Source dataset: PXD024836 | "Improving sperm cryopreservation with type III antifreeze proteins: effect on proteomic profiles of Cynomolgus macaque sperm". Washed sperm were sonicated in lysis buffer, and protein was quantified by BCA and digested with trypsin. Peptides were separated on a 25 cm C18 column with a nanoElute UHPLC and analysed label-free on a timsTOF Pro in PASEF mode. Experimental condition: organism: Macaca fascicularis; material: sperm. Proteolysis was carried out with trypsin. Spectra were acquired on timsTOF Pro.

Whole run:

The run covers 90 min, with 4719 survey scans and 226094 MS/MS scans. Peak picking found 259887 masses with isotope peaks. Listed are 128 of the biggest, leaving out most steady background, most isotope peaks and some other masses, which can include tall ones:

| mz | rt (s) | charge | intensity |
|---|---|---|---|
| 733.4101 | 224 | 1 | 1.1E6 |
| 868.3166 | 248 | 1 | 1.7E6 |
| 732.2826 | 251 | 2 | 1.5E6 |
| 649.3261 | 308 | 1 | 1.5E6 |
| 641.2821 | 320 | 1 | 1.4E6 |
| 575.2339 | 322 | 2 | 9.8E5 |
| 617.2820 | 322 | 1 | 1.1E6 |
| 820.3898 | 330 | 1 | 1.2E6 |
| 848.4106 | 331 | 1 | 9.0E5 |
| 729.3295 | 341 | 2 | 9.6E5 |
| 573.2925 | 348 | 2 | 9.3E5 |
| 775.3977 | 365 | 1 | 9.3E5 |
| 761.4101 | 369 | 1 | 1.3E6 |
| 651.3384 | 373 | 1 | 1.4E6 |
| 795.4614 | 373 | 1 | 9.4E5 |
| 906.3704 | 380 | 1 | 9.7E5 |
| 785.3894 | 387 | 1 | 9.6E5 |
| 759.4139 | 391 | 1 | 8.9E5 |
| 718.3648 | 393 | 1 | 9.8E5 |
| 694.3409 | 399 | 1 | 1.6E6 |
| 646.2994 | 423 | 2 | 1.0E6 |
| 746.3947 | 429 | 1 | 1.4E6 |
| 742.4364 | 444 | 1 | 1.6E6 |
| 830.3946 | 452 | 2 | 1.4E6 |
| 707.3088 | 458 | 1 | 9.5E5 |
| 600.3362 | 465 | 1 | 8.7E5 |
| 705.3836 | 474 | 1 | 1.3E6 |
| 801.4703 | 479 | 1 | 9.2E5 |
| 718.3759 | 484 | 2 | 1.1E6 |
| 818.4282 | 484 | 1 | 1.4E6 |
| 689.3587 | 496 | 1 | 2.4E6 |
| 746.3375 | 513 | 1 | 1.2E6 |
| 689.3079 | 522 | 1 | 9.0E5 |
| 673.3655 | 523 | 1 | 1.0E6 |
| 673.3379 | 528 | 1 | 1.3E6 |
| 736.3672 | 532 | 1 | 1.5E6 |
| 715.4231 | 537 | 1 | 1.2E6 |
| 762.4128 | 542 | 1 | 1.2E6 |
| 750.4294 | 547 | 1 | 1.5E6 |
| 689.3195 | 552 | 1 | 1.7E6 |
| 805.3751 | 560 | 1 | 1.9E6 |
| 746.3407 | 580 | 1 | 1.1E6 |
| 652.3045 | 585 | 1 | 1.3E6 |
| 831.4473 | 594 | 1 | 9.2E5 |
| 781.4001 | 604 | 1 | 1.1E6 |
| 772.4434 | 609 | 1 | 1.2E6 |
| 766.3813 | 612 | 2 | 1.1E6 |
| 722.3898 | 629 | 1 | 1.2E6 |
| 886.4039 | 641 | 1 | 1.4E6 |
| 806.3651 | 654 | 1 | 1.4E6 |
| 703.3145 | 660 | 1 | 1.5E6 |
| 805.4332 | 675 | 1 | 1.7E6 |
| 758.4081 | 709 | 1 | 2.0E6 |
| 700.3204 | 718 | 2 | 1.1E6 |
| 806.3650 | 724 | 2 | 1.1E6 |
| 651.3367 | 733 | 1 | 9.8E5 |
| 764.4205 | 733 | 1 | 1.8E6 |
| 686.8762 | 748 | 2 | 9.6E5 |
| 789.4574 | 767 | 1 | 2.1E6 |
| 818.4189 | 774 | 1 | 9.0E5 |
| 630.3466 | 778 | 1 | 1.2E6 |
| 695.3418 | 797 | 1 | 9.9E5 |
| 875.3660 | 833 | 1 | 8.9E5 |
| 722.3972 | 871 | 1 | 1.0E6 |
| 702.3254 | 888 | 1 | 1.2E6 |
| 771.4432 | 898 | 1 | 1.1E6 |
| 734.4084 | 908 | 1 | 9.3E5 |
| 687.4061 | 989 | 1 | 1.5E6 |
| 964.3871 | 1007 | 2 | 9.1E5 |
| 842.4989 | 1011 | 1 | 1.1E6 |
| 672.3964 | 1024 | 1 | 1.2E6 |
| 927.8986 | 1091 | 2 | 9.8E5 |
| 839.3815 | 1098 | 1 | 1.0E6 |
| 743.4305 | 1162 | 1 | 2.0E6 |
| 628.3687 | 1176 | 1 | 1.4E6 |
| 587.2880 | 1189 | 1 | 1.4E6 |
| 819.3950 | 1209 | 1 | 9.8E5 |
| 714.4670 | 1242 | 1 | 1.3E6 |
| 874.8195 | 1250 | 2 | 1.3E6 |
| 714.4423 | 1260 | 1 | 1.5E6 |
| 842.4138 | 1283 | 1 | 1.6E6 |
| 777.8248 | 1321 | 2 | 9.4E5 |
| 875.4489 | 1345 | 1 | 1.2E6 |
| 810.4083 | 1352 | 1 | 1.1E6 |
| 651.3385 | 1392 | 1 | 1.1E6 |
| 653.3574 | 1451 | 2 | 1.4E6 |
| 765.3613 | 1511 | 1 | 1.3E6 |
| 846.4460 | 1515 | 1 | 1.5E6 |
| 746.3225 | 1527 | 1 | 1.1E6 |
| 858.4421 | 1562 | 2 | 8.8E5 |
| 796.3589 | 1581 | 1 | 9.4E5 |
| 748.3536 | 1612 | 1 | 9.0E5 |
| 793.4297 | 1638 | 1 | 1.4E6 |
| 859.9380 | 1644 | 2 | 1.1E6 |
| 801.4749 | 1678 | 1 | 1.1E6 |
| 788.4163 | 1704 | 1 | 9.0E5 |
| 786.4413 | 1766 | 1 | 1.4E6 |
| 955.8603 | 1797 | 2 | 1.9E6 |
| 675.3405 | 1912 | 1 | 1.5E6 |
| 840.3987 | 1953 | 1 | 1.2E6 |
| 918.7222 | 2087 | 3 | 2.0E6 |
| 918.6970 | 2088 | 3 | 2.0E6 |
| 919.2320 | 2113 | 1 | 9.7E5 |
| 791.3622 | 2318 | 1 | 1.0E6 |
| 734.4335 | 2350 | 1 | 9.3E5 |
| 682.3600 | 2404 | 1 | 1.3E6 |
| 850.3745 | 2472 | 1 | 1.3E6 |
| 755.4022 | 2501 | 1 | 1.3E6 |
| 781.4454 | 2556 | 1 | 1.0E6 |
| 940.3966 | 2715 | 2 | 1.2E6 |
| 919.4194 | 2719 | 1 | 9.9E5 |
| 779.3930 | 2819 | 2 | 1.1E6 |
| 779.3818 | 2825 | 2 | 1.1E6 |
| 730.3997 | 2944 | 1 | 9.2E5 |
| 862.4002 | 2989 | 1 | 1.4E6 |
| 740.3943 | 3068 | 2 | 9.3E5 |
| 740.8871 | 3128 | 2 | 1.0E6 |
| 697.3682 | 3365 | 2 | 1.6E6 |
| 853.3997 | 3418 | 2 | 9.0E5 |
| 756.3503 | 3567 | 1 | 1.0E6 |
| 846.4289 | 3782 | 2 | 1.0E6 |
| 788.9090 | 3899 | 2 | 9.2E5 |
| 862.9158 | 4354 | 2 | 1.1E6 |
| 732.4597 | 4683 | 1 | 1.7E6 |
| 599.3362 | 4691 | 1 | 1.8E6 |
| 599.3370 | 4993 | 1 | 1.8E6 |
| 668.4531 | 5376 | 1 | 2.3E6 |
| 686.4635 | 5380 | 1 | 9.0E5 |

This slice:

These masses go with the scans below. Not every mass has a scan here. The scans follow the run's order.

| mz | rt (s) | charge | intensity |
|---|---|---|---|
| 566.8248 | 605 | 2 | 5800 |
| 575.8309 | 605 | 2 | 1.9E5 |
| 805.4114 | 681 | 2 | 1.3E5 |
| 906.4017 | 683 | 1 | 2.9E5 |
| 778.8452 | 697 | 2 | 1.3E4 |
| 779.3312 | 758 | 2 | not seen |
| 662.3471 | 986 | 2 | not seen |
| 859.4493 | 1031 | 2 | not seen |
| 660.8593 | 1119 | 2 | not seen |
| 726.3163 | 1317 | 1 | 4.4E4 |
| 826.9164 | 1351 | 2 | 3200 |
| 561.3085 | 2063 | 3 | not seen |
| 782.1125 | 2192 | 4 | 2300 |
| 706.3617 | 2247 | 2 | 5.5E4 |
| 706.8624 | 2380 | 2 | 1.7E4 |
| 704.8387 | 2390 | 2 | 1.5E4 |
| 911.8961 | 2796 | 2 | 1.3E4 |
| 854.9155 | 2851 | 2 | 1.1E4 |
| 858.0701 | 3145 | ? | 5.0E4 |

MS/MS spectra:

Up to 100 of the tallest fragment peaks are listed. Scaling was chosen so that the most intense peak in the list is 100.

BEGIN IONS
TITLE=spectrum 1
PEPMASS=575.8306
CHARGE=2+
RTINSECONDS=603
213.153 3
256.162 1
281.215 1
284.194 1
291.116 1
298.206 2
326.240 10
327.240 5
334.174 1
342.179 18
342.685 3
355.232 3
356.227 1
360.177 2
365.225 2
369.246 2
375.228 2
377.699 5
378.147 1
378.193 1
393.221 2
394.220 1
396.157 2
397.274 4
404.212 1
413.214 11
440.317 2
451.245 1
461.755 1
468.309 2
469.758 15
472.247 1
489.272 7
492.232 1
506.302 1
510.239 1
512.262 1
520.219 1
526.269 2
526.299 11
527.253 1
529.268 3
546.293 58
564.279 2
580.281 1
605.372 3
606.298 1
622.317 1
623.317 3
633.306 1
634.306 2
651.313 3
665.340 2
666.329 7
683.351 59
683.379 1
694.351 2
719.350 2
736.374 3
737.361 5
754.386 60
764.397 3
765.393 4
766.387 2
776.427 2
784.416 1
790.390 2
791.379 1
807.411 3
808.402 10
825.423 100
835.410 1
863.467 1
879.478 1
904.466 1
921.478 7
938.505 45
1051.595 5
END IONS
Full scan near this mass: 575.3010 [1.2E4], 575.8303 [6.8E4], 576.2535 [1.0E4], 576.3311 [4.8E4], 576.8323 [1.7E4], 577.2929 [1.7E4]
Proposed sequence: VLIAAHGNSLR [firm, 99%]
Peak annotations: 213.153 -> b2, 256.162 -> internal IAA, 326.240 -> b3, 342.179 -> y6++, 369.246 -> internal LIAA, 375.228 -> y3, 377.699 -> y7++, 393.221 -> internal IAAH, 396.157 -> internal HGNS, 397.274 -> b4, 404.212 -> y8-H2O++, 413.214 -> y8++, 440.317 -> a5, 468.309 -> b5, 469.758 -> y9++, 472.247 -> y4-NH3, 489.272 -> y4, 526.299 -> y10++, 529.268 -> y5-NH3, 546.293 -> y5, 605.372 -> b6, 665.340 -> y6-H2O, 666.329 -> y6-NH3, 683.351 -> y6, 736.374 -> y7-H2O, 737.361 -> y7-NH3, 754.386 -> y7, 776.427 -> b8, 807.411 -> y8-H2O, 808.402 -> y8-NH3, 825.423 -> y8, 863.467 -> b9, 921.478 -> y9-NH3, 938.505 -> y9, 1051.595 -> y10

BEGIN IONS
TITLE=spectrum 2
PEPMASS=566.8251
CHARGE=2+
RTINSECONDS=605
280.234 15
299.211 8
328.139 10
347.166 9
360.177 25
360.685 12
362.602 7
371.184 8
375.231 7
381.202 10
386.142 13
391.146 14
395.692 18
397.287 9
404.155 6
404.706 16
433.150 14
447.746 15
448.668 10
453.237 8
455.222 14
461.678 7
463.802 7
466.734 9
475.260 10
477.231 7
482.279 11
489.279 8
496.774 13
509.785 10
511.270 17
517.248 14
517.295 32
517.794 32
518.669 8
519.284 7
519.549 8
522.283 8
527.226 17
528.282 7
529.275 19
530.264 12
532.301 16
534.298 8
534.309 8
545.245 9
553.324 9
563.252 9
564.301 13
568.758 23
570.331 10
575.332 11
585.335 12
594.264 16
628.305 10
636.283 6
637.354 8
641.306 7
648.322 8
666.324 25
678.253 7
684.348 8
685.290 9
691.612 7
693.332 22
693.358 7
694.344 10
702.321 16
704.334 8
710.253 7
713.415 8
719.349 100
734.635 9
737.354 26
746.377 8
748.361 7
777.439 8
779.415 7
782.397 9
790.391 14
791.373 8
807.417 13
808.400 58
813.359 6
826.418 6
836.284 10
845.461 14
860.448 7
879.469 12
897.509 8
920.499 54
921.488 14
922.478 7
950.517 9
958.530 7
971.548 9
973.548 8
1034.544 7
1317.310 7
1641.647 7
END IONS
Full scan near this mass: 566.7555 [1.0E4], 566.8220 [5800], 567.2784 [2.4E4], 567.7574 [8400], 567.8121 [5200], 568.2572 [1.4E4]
Proposed sequence: no peptide assigned

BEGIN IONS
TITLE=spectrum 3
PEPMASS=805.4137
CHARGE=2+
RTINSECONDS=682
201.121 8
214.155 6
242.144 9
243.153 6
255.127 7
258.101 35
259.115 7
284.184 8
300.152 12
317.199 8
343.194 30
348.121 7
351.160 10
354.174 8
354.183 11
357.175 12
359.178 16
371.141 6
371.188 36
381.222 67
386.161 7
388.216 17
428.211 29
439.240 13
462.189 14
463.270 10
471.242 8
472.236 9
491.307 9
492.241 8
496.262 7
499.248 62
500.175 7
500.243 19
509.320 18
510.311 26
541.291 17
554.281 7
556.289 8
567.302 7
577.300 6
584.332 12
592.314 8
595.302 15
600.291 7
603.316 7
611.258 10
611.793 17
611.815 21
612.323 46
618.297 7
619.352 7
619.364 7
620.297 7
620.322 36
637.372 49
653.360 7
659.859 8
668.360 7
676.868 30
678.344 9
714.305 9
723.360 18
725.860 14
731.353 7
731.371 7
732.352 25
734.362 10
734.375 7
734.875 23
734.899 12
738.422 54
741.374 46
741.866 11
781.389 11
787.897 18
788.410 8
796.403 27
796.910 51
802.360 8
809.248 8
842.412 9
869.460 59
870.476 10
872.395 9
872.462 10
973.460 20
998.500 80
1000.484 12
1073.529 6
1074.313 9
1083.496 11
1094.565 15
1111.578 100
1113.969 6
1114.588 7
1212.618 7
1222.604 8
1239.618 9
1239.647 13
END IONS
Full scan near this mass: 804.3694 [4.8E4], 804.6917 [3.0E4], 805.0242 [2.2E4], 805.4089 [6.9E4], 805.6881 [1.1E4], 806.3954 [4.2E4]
Proposed sequence: AADLQLEMTQKPHK [firm, 99%]
Peak annotations: 300.152 -> internal ADL, 343.194 -> a4, 357.175 -> internal DLQ, 371.188 -> b4, 381.222 -> y3, 428.211 -> internal ADLQ, 491.307 -> y4-H2O, 499.248 -> b5, 509.320 -> y4, 556.289 -> y9++, 584.332 -> a6, 595.302 -> b6-NH3, 611.815 -> y10-NH3++, 612.323 -> b6, 620.322 -> y10++, 637.372 -> y5, 668.360 -> y11-NH3++, 676.868 -> y11++, 723.360 -> b7-H2O, 725.860 -> y12-NH3++, 734.375 -> y12++, 738.422 -> y6, 741.374 -> b7, 796.403 -> parent-H2O++, 796.910 -> parent-NH3++, 869.460 -> y7, 973.460 -> b9, 998.500 -> y8, 1083.496 -> b10-H2O, 1094.565 -> y9-NH3, 1111.578 -> y9, 1222.604 -> y10-NH3, 1239.647 -> y10

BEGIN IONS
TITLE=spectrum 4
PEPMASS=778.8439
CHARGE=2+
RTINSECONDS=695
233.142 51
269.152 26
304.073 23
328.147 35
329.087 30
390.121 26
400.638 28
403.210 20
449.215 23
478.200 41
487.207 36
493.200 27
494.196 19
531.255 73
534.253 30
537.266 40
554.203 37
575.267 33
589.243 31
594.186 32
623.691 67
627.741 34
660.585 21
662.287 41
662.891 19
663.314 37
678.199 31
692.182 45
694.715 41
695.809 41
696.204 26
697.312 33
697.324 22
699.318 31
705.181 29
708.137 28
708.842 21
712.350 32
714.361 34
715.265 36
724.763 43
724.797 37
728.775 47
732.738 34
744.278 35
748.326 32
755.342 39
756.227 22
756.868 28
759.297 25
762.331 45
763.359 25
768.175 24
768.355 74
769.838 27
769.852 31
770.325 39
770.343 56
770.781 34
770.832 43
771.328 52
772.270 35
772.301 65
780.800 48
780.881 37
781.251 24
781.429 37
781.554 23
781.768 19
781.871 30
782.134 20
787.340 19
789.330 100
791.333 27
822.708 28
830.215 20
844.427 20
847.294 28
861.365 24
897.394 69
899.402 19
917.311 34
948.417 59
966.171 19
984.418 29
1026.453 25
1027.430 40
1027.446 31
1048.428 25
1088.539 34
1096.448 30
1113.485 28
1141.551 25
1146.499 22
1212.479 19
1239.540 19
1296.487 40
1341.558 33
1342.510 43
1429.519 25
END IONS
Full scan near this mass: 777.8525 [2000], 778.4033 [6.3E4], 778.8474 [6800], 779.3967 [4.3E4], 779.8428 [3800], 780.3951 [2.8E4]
Proposed sequence: KSEWEEAYTNSGR [firm, 99%]
Peak annotations: 328.147 -> b3-NH3, 449.215 -> y8++, 531.255 -> b4, 534.253 -> y5, 662.287 -> y11-H2O++, 697.324 -> y6, 768.355 -> y7, 769.852 -> parent-H2O++, 770.343 -> parent-NH3++, 771.328 -> b6-H2O, 772.301 -> b6-NH3, 789.330 -> b6, 897.394 -> y8, 1026.453 -> y9, 1341.558 -> y11

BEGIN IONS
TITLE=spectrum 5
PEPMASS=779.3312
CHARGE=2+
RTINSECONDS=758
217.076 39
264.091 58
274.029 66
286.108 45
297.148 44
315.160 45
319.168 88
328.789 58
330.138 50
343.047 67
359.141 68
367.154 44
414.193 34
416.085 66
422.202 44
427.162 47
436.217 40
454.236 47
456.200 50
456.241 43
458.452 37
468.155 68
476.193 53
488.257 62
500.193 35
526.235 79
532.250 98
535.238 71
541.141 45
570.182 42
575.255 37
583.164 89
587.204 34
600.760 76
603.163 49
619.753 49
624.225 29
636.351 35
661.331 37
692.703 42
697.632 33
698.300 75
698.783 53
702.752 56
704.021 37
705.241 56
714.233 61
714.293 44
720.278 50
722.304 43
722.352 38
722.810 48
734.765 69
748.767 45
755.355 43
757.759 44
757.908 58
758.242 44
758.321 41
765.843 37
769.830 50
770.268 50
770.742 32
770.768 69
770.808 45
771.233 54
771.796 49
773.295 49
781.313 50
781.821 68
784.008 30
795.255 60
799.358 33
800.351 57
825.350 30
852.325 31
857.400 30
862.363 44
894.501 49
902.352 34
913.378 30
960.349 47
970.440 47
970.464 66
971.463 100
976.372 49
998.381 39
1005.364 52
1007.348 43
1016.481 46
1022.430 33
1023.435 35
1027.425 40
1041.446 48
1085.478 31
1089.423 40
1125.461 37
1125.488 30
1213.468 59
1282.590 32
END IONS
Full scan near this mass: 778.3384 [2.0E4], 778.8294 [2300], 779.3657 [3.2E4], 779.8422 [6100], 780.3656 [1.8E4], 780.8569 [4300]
Proposed sequence: not identified

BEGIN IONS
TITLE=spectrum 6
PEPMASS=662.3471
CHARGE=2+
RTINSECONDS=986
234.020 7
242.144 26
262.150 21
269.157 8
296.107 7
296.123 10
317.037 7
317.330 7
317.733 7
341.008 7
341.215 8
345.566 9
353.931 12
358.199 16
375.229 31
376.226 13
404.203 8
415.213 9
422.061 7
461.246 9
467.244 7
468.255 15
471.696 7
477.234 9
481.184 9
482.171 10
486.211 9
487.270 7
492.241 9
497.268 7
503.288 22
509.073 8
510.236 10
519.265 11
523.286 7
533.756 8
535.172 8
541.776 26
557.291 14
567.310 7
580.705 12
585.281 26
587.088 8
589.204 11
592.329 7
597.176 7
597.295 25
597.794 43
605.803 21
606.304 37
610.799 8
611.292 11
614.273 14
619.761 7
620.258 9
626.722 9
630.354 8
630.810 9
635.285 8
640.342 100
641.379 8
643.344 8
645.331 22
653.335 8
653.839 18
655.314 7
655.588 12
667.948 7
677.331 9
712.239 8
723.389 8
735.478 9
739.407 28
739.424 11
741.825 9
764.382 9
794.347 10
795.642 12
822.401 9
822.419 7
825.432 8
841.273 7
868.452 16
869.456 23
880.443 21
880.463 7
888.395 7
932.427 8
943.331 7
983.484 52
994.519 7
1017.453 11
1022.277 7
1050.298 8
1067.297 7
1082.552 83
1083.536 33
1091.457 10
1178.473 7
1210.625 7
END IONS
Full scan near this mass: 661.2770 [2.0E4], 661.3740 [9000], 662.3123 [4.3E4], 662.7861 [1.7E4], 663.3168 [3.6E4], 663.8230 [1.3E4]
Proposed sequence: LQVDEVHQLSR [firm, 99%]
Peak annotations: 242.144 -> b2, 262.150 -> y2, 341.215 -> b3, 358.199 -> y3-NH3, 375.229 -> y3, 492.241 -> y8++, 503.288 -> y4, 541.776 -> y9++, 557.291 -> a5, 585.281 -> b5, 597.295 -> y10-NH3++, 605.803 -> y10++, 640.342 -> y5, 653.335 -> parent-H2O++, 653.839 -> parent-NH3++, 739.424 -> y6, 868.452 -> y7, 932.427 -> b8-NH3, 983.484 -> y8, 1082.552 -> y9, 1210.625 -> y10

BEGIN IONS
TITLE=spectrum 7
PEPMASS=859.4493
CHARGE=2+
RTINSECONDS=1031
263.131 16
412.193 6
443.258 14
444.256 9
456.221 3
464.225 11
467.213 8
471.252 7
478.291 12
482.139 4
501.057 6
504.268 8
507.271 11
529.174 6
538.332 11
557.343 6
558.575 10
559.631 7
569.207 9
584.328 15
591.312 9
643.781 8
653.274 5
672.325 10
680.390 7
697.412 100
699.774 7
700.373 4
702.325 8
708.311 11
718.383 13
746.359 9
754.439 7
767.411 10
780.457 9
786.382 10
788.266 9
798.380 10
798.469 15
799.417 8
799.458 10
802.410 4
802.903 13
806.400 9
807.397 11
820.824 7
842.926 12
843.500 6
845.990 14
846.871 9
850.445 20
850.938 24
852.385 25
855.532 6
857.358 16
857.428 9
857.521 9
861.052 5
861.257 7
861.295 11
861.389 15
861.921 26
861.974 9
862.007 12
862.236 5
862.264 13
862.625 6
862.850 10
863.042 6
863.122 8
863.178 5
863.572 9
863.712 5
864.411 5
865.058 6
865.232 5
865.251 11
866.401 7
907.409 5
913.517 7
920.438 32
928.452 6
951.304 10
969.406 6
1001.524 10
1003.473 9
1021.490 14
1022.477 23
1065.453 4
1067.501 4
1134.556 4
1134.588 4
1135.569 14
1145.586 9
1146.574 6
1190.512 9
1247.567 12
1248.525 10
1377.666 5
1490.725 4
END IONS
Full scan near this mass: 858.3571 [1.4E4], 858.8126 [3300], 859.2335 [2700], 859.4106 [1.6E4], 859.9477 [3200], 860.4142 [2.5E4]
Proposed sequence: KVNELITNSQSEISR [firm, 99%]
Peak annotations: 443.258 -> a4, 471.252 -> b4, 504.268 -> y4, 584.328 -> b5, 591.312 -> y5, 680.390 -> b6-NH3, 697.412 -> b6, 702.325 -> y6-NH3, 780.457 -> b7-H2O, 798.469 -> b7, 806.400 -> y7, 850.445 -> parent-H2O++, 850.938 -> parent-NH3++, 920.438 -> y8, 1003.473 -> y9-H2O, 1021.490 -> y9, 1134.588 -> y10, 1490.725 -> y13

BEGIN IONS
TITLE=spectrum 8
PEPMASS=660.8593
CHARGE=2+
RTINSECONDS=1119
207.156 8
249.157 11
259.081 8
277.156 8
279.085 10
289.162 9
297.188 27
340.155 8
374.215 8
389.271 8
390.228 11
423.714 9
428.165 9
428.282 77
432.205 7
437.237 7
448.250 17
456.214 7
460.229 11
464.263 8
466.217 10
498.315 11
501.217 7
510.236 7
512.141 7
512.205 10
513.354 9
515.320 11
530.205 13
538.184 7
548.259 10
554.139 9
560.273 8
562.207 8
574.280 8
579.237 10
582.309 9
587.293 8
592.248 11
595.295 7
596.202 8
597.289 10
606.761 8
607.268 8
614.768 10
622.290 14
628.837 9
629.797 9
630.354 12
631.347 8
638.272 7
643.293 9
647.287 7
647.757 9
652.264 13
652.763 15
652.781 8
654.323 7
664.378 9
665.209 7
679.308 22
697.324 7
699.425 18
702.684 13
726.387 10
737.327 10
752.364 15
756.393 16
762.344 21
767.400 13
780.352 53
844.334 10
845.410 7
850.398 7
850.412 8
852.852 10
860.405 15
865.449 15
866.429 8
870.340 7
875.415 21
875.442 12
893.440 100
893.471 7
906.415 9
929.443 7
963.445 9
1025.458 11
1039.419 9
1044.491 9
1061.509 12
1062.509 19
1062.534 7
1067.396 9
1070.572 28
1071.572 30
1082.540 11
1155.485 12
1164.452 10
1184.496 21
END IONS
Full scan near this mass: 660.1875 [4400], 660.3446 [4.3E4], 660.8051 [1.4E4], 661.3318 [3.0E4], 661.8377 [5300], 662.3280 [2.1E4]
Proposed sequence: HLGGQEGTIPAKL [good, 90%]
Peak annotations: 297.188 -> internal PAK, 340.155 -> b7++, 428.282 -> y4, 622.290 -> b6, 679.308 -> b7, 699.425 -> y7, 752.364 -> a8, 762.344 -> b8-H2O, 780.352 -> b8, 865.449 -> a9, 893.440 -> b9, 1044.491 -> b11-NH3, 1070.572 -> y11, 1071.572 -> y11 M+1

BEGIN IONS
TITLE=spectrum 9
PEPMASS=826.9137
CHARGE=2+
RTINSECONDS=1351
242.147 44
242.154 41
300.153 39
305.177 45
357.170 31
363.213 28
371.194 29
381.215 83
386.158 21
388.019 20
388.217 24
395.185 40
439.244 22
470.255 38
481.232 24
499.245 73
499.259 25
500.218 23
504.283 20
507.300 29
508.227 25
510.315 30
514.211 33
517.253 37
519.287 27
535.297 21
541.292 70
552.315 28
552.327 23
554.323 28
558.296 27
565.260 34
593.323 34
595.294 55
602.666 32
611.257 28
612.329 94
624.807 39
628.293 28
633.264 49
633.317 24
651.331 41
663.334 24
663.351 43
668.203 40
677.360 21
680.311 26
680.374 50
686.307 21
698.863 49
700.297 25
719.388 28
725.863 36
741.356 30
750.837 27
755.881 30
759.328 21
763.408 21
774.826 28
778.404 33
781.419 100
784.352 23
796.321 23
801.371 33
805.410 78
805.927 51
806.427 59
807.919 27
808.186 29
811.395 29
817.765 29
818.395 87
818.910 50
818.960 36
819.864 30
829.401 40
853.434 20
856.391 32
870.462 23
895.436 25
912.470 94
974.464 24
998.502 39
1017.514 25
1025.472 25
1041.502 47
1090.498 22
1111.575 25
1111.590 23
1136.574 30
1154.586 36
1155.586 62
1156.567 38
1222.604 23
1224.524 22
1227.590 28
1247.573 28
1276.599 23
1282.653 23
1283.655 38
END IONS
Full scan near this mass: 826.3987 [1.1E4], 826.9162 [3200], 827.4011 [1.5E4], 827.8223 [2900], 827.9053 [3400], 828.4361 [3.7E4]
Compared with scan 3, this peptide measures about 43.00 Da heavier. Recurring here: scan 3's b4, b5, b6, b7 and y3. Moved by the same mass: scan 3's y4 to 552.327, y5 to 680.374, y6 to 781.419, y7 to 912.470, y8 to 1041.502.
Proposed sequence: AADLQLEMTQK(+43.01)PHK [good, 90%]
Peak annotations: 300.153 -> internal ADL, 363.213 -> y3-H2O, 371.194 -> b4, 381.215 -> y3, 470.255 -> internal DLQL, 481.232 -> b5-H2O, 499.245 -> b5, 535.297 -> y4-NH3, 552.327 -> y4, 595.294 -> b6-NH3, 612.329 -> b6, 628.293 -> b11-NH3++, 633.317 -> y10-NH3++, 663.351 -> y5-NH3, 680.374 -> y5, 741.356 -> b7, 755.881 -> y12++, 763.408 -> y6-H2O, 781.419 -> y6, 818.395 -> parent-NH3++, 895.436 -> y7-NH3, 912.470 -> y7, 1041.502 -> y8, 1136.574 -> y9-H2O, 1154.586 -> y9, 1282.653 -> y10

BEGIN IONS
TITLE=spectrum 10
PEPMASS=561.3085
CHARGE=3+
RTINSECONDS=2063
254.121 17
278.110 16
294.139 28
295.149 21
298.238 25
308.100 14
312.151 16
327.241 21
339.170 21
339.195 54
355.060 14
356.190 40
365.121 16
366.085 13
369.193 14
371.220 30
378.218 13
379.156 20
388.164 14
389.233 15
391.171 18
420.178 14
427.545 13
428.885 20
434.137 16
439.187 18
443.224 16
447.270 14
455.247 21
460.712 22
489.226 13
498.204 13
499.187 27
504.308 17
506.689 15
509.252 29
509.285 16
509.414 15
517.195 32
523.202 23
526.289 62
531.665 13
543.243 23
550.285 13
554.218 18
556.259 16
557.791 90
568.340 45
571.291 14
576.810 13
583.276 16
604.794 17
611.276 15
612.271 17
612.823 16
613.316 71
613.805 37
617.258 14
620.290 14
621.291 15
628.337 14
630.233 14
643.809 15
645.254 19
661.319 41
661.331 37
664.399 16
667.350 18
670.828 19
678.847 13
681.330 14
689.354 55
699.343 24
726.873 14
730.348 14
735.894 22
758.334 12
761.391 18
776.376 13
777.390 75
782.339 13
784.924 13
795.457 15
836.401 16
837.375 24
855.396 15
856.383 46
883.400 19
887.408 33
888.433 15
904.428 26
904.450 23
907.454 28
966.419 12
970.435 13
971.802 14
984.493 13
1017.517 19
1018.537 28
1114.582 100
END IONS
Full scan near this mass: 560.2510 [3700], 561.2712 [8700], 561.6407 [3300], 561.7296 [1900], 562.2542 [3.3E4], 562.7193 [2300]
Proposed sequence: LVLNQPLQSYHELK [firm, 99%]
Peak annotations: 356.190 -> internal LNQ, 371.220 -> y3-H2O, 379.156 -> internal QSY, 389.233 -> y3, 517.195 -> internal SYHE, 526.289 -> y4, 557.791 -> y9++, 568.340 -> b5, 612.823 -> y10-H2O++, 613.316 -> y10-NH3++, 678.847 -> y11++, 689.354 -> y5, 726.873 -> y12-NH3++, 776.376 -> y6, 784.924 -> y13++, 887.408 -> y7-NH3, 904.450 -> y7, 1017.517 -> y8, 1114.582 -> y9

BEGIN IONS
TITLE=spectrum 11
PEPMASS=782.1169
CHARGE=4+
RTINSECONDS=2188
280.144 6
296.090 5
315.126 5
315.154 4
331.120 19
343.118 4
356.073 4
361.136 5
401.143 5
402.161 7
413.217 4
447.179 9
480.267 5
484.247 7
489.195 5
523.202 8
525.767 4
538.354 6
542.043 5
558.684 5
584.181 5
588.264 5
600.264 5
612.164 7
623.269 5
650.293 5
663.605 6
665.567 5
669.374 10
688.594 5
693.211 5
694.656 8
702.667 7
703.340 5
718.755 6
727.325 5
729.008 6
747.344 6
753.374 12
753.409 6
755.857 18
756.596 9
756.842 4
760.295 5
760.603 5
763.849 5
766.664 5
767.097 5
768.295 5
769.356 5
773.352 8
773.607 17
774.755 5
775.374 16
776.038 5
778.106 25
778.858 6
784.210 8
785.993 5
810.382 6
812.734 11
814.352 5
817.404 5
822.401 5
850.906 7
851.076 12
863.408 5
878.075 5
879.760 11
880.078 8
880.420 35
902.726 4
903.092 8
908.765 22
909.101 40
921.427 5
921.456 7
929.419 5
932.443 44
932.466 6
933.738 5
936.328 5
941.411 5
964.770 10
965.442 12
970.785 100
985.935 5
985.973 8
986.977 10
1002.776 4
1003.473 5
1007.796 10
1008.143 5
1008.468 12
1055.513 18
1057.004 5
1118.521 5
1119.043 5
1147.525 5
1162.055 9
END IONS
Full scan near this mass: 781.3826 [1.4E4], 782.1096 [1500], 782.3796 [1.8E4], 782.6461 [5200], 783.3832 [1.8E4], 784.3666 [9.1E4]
Proposed sequence: SQDASSNLSQHEAAGHPHSWSLEMLLHR [good, 90%]
Peak annotations: 315.126 -> internal QDA, 331.120 -> b3, 402.161 -> b4, 489.195 -> b5, 538.354 -> y4, 669.374 -> y5, 703.340 -> y18+++, 753.374 -> y12++, 812.734 -> y21+++, 879.760 -> y23+++, 908.765 -> y24+++, 909.101 -> y24+++ M+1, 921.456 -> y16++, 932.443 -> y25+++, 970.785 -> y26+++, 985.973 -> y17++, 1118.521 -> y19++, 1162.055 -> y20++

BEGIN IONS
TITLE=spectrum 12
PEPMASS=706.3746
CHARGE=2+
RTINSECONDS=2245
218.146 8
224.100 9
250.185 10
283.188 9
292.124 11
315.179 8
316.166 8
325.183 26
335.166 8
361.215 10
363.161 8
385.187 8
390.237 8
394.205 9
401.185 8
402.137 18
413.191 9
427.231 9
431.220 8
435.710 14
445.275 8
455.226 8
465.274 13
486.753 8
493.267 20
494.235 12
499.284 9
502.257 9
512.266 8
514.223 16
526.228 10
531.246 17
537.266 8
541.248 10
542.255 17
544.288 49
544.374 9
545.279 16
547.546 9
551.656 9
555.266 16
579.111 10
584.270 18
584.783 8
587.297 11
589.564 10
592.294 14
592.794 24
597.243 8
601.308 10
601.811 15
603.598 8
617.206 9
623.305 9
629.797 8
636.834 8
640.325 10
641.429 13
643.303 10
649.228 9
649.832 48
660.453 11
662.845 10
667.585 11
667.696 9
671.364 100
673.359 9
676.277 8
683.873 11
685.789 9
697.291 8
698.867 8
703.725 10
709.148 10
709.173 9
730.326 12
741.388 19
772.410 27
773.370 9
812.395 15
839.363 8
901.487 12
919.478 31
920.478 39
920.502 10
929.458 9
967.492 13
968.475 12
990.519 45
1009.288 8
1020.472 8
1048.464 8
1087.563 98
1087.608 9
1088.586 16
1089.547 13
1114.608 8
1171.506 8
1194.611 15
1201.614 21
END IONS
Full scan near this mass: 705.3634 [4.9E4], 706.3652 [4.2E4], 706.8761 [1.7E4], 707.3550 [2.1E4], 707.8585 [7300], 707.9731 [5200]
Proposed sequence: LPNPAFTPEINAK [firm, 99%]
Peak annotations: 218.146 -> y2, 325.183 -> b3, 445.275 -> y4, 465.274 -> a5, 486.753 -> y9-H2O++, 493.267 -> b5, 544.288 -> y10++, 592.294 -> y11-H2O++, 592.794 -> y11-NH3++, 601.308 -> y11++, 623.305 -> b6-NH3, 643.303 -> internal PAFTPE, 649.832 -> y12++, 671.364 -> y6, 741.388 -> b7, 772.410 -> y7, 901.487 -> y8-H2O, 919.478 -> y8, 967.492 -> b9, 990.519 -> y9, 1087.563 -> y10, 1194.611 -> b11, 1201.614 -> y11

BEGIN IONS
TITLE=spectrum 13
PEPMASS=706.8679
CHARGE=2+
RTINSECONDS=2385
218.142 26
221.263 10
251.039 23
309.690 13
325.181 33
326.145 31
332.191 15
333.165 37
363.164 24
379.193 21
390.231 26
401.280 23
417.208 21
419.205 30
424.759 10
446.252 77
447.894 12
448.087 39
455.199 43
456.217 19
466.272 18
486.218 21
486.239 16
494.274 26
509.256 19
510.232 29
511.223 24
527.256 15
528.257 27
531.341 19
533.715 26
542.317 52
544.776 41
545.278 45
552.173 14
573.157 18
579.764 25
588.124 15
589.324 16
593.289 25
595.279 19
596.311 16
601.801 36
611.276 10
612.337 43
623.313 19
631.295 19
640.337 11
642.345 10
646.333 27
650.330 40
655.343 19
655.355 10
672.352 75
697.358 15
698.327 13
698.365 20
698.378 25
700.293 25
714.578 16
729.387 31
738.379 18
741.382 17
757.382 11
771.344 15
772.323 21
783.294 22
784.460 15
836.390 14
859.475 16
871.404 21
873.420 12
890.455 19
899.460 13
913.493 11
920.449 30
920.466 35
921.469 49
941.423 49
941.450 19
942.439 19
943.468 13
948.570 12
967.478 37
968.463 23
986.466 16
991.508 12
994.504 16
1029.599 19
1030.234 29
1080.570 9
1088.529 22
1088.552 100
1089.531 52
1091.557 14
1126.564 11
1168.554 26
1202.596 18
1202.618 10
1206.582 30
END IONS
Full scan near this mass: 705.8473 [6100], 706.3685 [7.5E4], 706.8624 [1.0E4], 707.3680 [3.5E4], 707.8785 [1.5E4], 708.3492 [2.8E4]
Compared with scan 12, this peptide measures about 0.99 Da heavier. The peaks in common include that scan's b3, b7 and b9. Shifted by that mass: that scan's y4 to 446.252, y6 to 672.352, y8 to 920.466, y9 to 991.508, y10 to 1088.552.
Proposed sequence: LPNPAFTPEIN(+0.98)AK [fair, 70%]; other [speculative, 30%]
Peak annotations: 325.181 -> b3, 417.208 -> internal PAFT, 446.252 -> y4, 527.256 -> internal PNPAF, 544.776 -> y10++, 545.278 -> y10++ M+1, 593.289 -> y11-NH3++, 601.801 -> y11++, 623.313 -> b6-NH3, 640.337 -> b6, 650.330 -> y12++, 672.352 -> y6, 698.365 -> parent-NH3++, 741.382 -> b7, 920.466 -> y8, 967.478 -> b9, 991.508 -> y9, 1080.570 -> b10, 1088.552 -> y10, 1202.596 -> y11

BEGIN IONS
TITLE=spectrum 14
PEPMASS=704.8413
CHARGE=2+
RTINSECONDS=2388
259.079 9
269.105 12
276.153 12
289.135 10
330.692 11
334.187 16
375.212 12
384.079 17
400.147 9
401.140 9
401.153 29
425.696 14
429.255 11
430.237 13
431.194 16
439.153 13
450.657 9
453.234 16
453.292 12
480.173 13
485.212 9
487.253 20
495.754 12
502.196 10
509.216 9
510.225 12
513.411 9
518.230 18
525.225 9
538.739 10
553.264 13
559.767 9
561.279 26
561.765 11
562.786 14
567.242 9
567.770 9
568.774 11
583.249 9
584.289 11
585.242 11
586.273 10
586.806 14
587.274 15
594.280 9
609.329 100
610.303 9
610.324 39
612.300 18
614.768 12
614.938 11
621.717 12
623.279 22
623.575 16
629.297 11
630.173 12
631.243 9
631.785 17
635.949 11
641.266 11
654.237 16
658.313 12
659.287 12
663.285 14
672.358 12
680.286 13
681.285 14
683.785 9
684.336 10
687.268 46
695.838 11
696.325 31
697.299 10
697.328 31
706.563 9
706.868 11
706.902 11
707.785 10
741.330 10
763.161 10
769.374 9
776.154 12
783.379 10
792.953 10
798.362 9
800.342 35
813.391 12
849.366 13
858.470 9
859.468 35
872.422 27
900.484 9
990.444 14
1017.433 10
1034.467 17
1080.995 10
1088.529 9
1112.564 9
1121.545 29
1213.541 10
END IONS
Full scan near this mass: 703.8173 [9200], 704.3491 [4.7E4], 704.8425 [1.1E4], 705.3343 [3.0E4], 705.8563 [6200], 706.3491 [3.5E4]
Proposed sequence: WTMMHIPHVEK [firm, 99%]
Peak annotations: 276.153 -> y2, 401.153 -> b3-H2O, 430.237 -> y7++, 487.253 -> y8-NH3++, 495.754 -> y8++, 561.279 -> y9++, 609.329 -> y5, 631.785 -> b10++, 687.268 -> b5, 695.838 -> parent-H2O++, 696.325 -> parent-NH3++, 800.342 -> b6, 859.468 -> y7, 1034.467 -> b8, 1121.545 -> y9

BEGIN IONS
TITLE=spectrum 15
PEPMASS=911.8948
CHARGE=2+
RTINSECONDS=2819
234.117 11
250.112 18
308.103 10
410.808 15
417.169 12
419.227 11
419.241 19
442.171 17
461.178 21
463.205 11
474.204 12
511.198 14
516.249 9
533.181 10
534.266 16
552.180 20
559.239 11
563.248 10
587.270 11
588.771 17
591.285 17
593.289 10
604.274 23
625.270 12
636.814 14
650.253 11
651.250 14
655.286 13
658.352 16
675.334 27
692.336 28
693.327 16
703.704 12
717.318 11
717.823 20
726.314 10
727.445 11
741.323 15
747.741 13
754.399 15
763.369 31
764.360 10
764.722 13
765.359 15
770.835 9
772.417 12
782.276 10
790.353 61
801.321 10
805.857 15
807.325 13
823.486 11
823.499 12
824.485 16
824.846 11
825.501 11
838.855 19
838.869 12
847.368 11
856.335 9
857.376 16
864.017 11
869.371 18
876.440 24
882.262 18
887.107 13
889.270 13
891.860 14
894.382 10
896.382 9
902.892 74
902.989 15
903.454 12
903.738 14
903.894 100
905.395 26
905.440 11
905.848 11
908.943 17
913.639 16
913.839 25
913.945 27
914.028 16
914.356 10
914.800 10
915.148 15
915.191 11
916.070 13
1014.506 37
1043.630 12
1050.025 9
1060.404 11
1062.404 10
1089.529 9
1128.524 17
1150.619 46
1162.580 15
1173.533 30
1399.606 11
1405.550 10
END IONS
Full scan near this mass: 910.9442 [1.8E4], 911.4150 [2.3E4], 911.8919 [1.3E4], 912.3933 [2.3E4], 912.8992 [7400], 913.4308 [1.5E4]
Proposed sequence: ENFC(+57.02)VC(+57.02)HLATGDMLR [firm, 99%]
Peak annotations: 419.241 -> y3, 516.249 -> y4-H2O, 533.181 -> b4-H2O, 534.266 -> y4, 587.270 -> y10++, 591.285 -> y5, 636.814 -> y11++, 650.253 -> b5, 692.336 -> y6, 763.369 -> y7, 790.353 -> y13++, 824.846 -> b14++, 838.869 -> y14-NH3++, 847.368 -> y14++, 876.440 -> y8, 902.892 -> parent-H2O++, 1060.404 -> b8, 1173.533 -> y10

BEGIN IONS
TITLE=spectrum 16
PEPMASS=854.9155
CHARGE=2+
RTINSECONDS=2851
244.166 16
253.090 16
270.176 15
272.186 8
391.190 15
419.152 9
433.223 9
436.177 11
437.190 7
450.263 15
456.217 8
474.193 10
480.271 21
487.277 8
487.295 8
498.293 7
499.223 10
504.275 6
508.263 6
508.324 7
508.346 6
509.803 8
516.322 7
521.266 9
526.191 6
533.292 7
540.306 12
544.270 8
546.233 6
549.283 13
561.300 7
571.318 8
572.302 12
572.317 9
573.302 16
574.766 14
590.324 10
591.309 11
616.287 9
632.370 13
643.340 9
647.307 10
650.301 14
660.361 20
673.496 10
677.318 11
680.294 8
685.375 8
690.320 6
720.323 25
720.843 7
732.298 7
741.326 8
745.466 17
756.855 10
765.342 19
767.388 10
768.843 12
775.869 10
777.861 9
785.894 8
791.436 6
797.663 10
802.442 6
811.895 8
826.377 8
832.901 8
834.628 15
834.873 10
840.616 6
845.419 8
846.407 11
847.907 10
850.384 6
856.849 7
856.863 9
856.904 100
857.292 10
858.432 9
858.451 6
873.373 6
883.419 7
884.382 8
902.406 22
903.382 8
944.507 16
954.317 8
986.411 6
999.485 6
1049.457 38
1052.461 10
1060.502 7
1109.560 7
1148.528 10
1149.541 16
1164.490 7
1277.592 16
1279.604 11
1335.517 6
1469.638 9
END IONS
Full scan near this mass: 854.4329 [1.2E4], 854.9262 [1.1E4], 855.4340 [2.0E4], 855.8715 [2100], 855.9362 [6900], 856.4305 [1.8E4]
Proposed sequence: GVLYQVFHDTIC(+57.02)EK [good, 90%]
Peak annotations: 270.176 -> b3, 391.190 -> internal YQV, 419.152 -> y3-NH3, 436.177 -> y3, 499.223 -> internal VFHD, 504.275 -> internal VLYQ, 521.266 -> b9-H2O++, 544.270 -> b5-NH3, 561.300 -> b5, 574.766 -> y9++, 632.370 -> a6, 643.340 -> b6-NH3, 650.301 -> y5, 660.361 -> b6, 720.323 -> y11++, 765.342 -> y6, 846.407 -> parent-NH3++, 884.382 -> y7-H2O, 902.406 -> y7, 944.507 -> b8, 1049.457 -> y8, 1148.528 -> y9

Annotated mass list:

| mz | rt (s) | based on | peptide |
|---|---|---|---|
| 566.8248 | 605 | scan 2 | no label |
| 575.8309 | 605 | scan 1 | VLIAAHGNSLR |
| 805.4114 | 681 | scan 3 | AADLQLEMTQKPHK |
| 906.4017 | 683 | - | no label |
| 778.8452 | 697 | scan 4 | KSEWEEAYTNSGR |
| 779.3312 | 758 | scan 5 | no label |
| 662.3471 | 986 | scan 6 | LQVDEVHQLSR |
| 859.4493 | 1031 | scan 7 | KVNELITNSQSEISR |
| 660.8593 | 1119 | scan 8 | HLGGQEGTIPAKL |
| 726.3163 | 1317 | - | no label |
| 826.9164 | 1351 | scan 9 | AADLQLEMTQK(+43.01)PHK |
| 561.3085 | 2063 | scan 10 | LVLNQPLQSYHELK |
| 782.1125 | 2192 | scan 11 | SQDASSNLSQHEAAGHPHSWSLEMLLHR |
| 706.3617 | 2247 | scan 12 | LPNPAFTPEINAK |
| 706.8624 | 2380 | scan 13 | LPNPAFTPEIN(+0.98)AK (uncertain) |
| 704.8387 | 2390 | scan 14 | WTMMHIPHVEK |
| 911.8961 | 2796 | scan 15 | ENFC(+57.02)VC(+57.02)HLATGDMLR |
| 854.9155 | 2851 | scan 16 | GVLYQVFHDTIC(+57.02)EK |
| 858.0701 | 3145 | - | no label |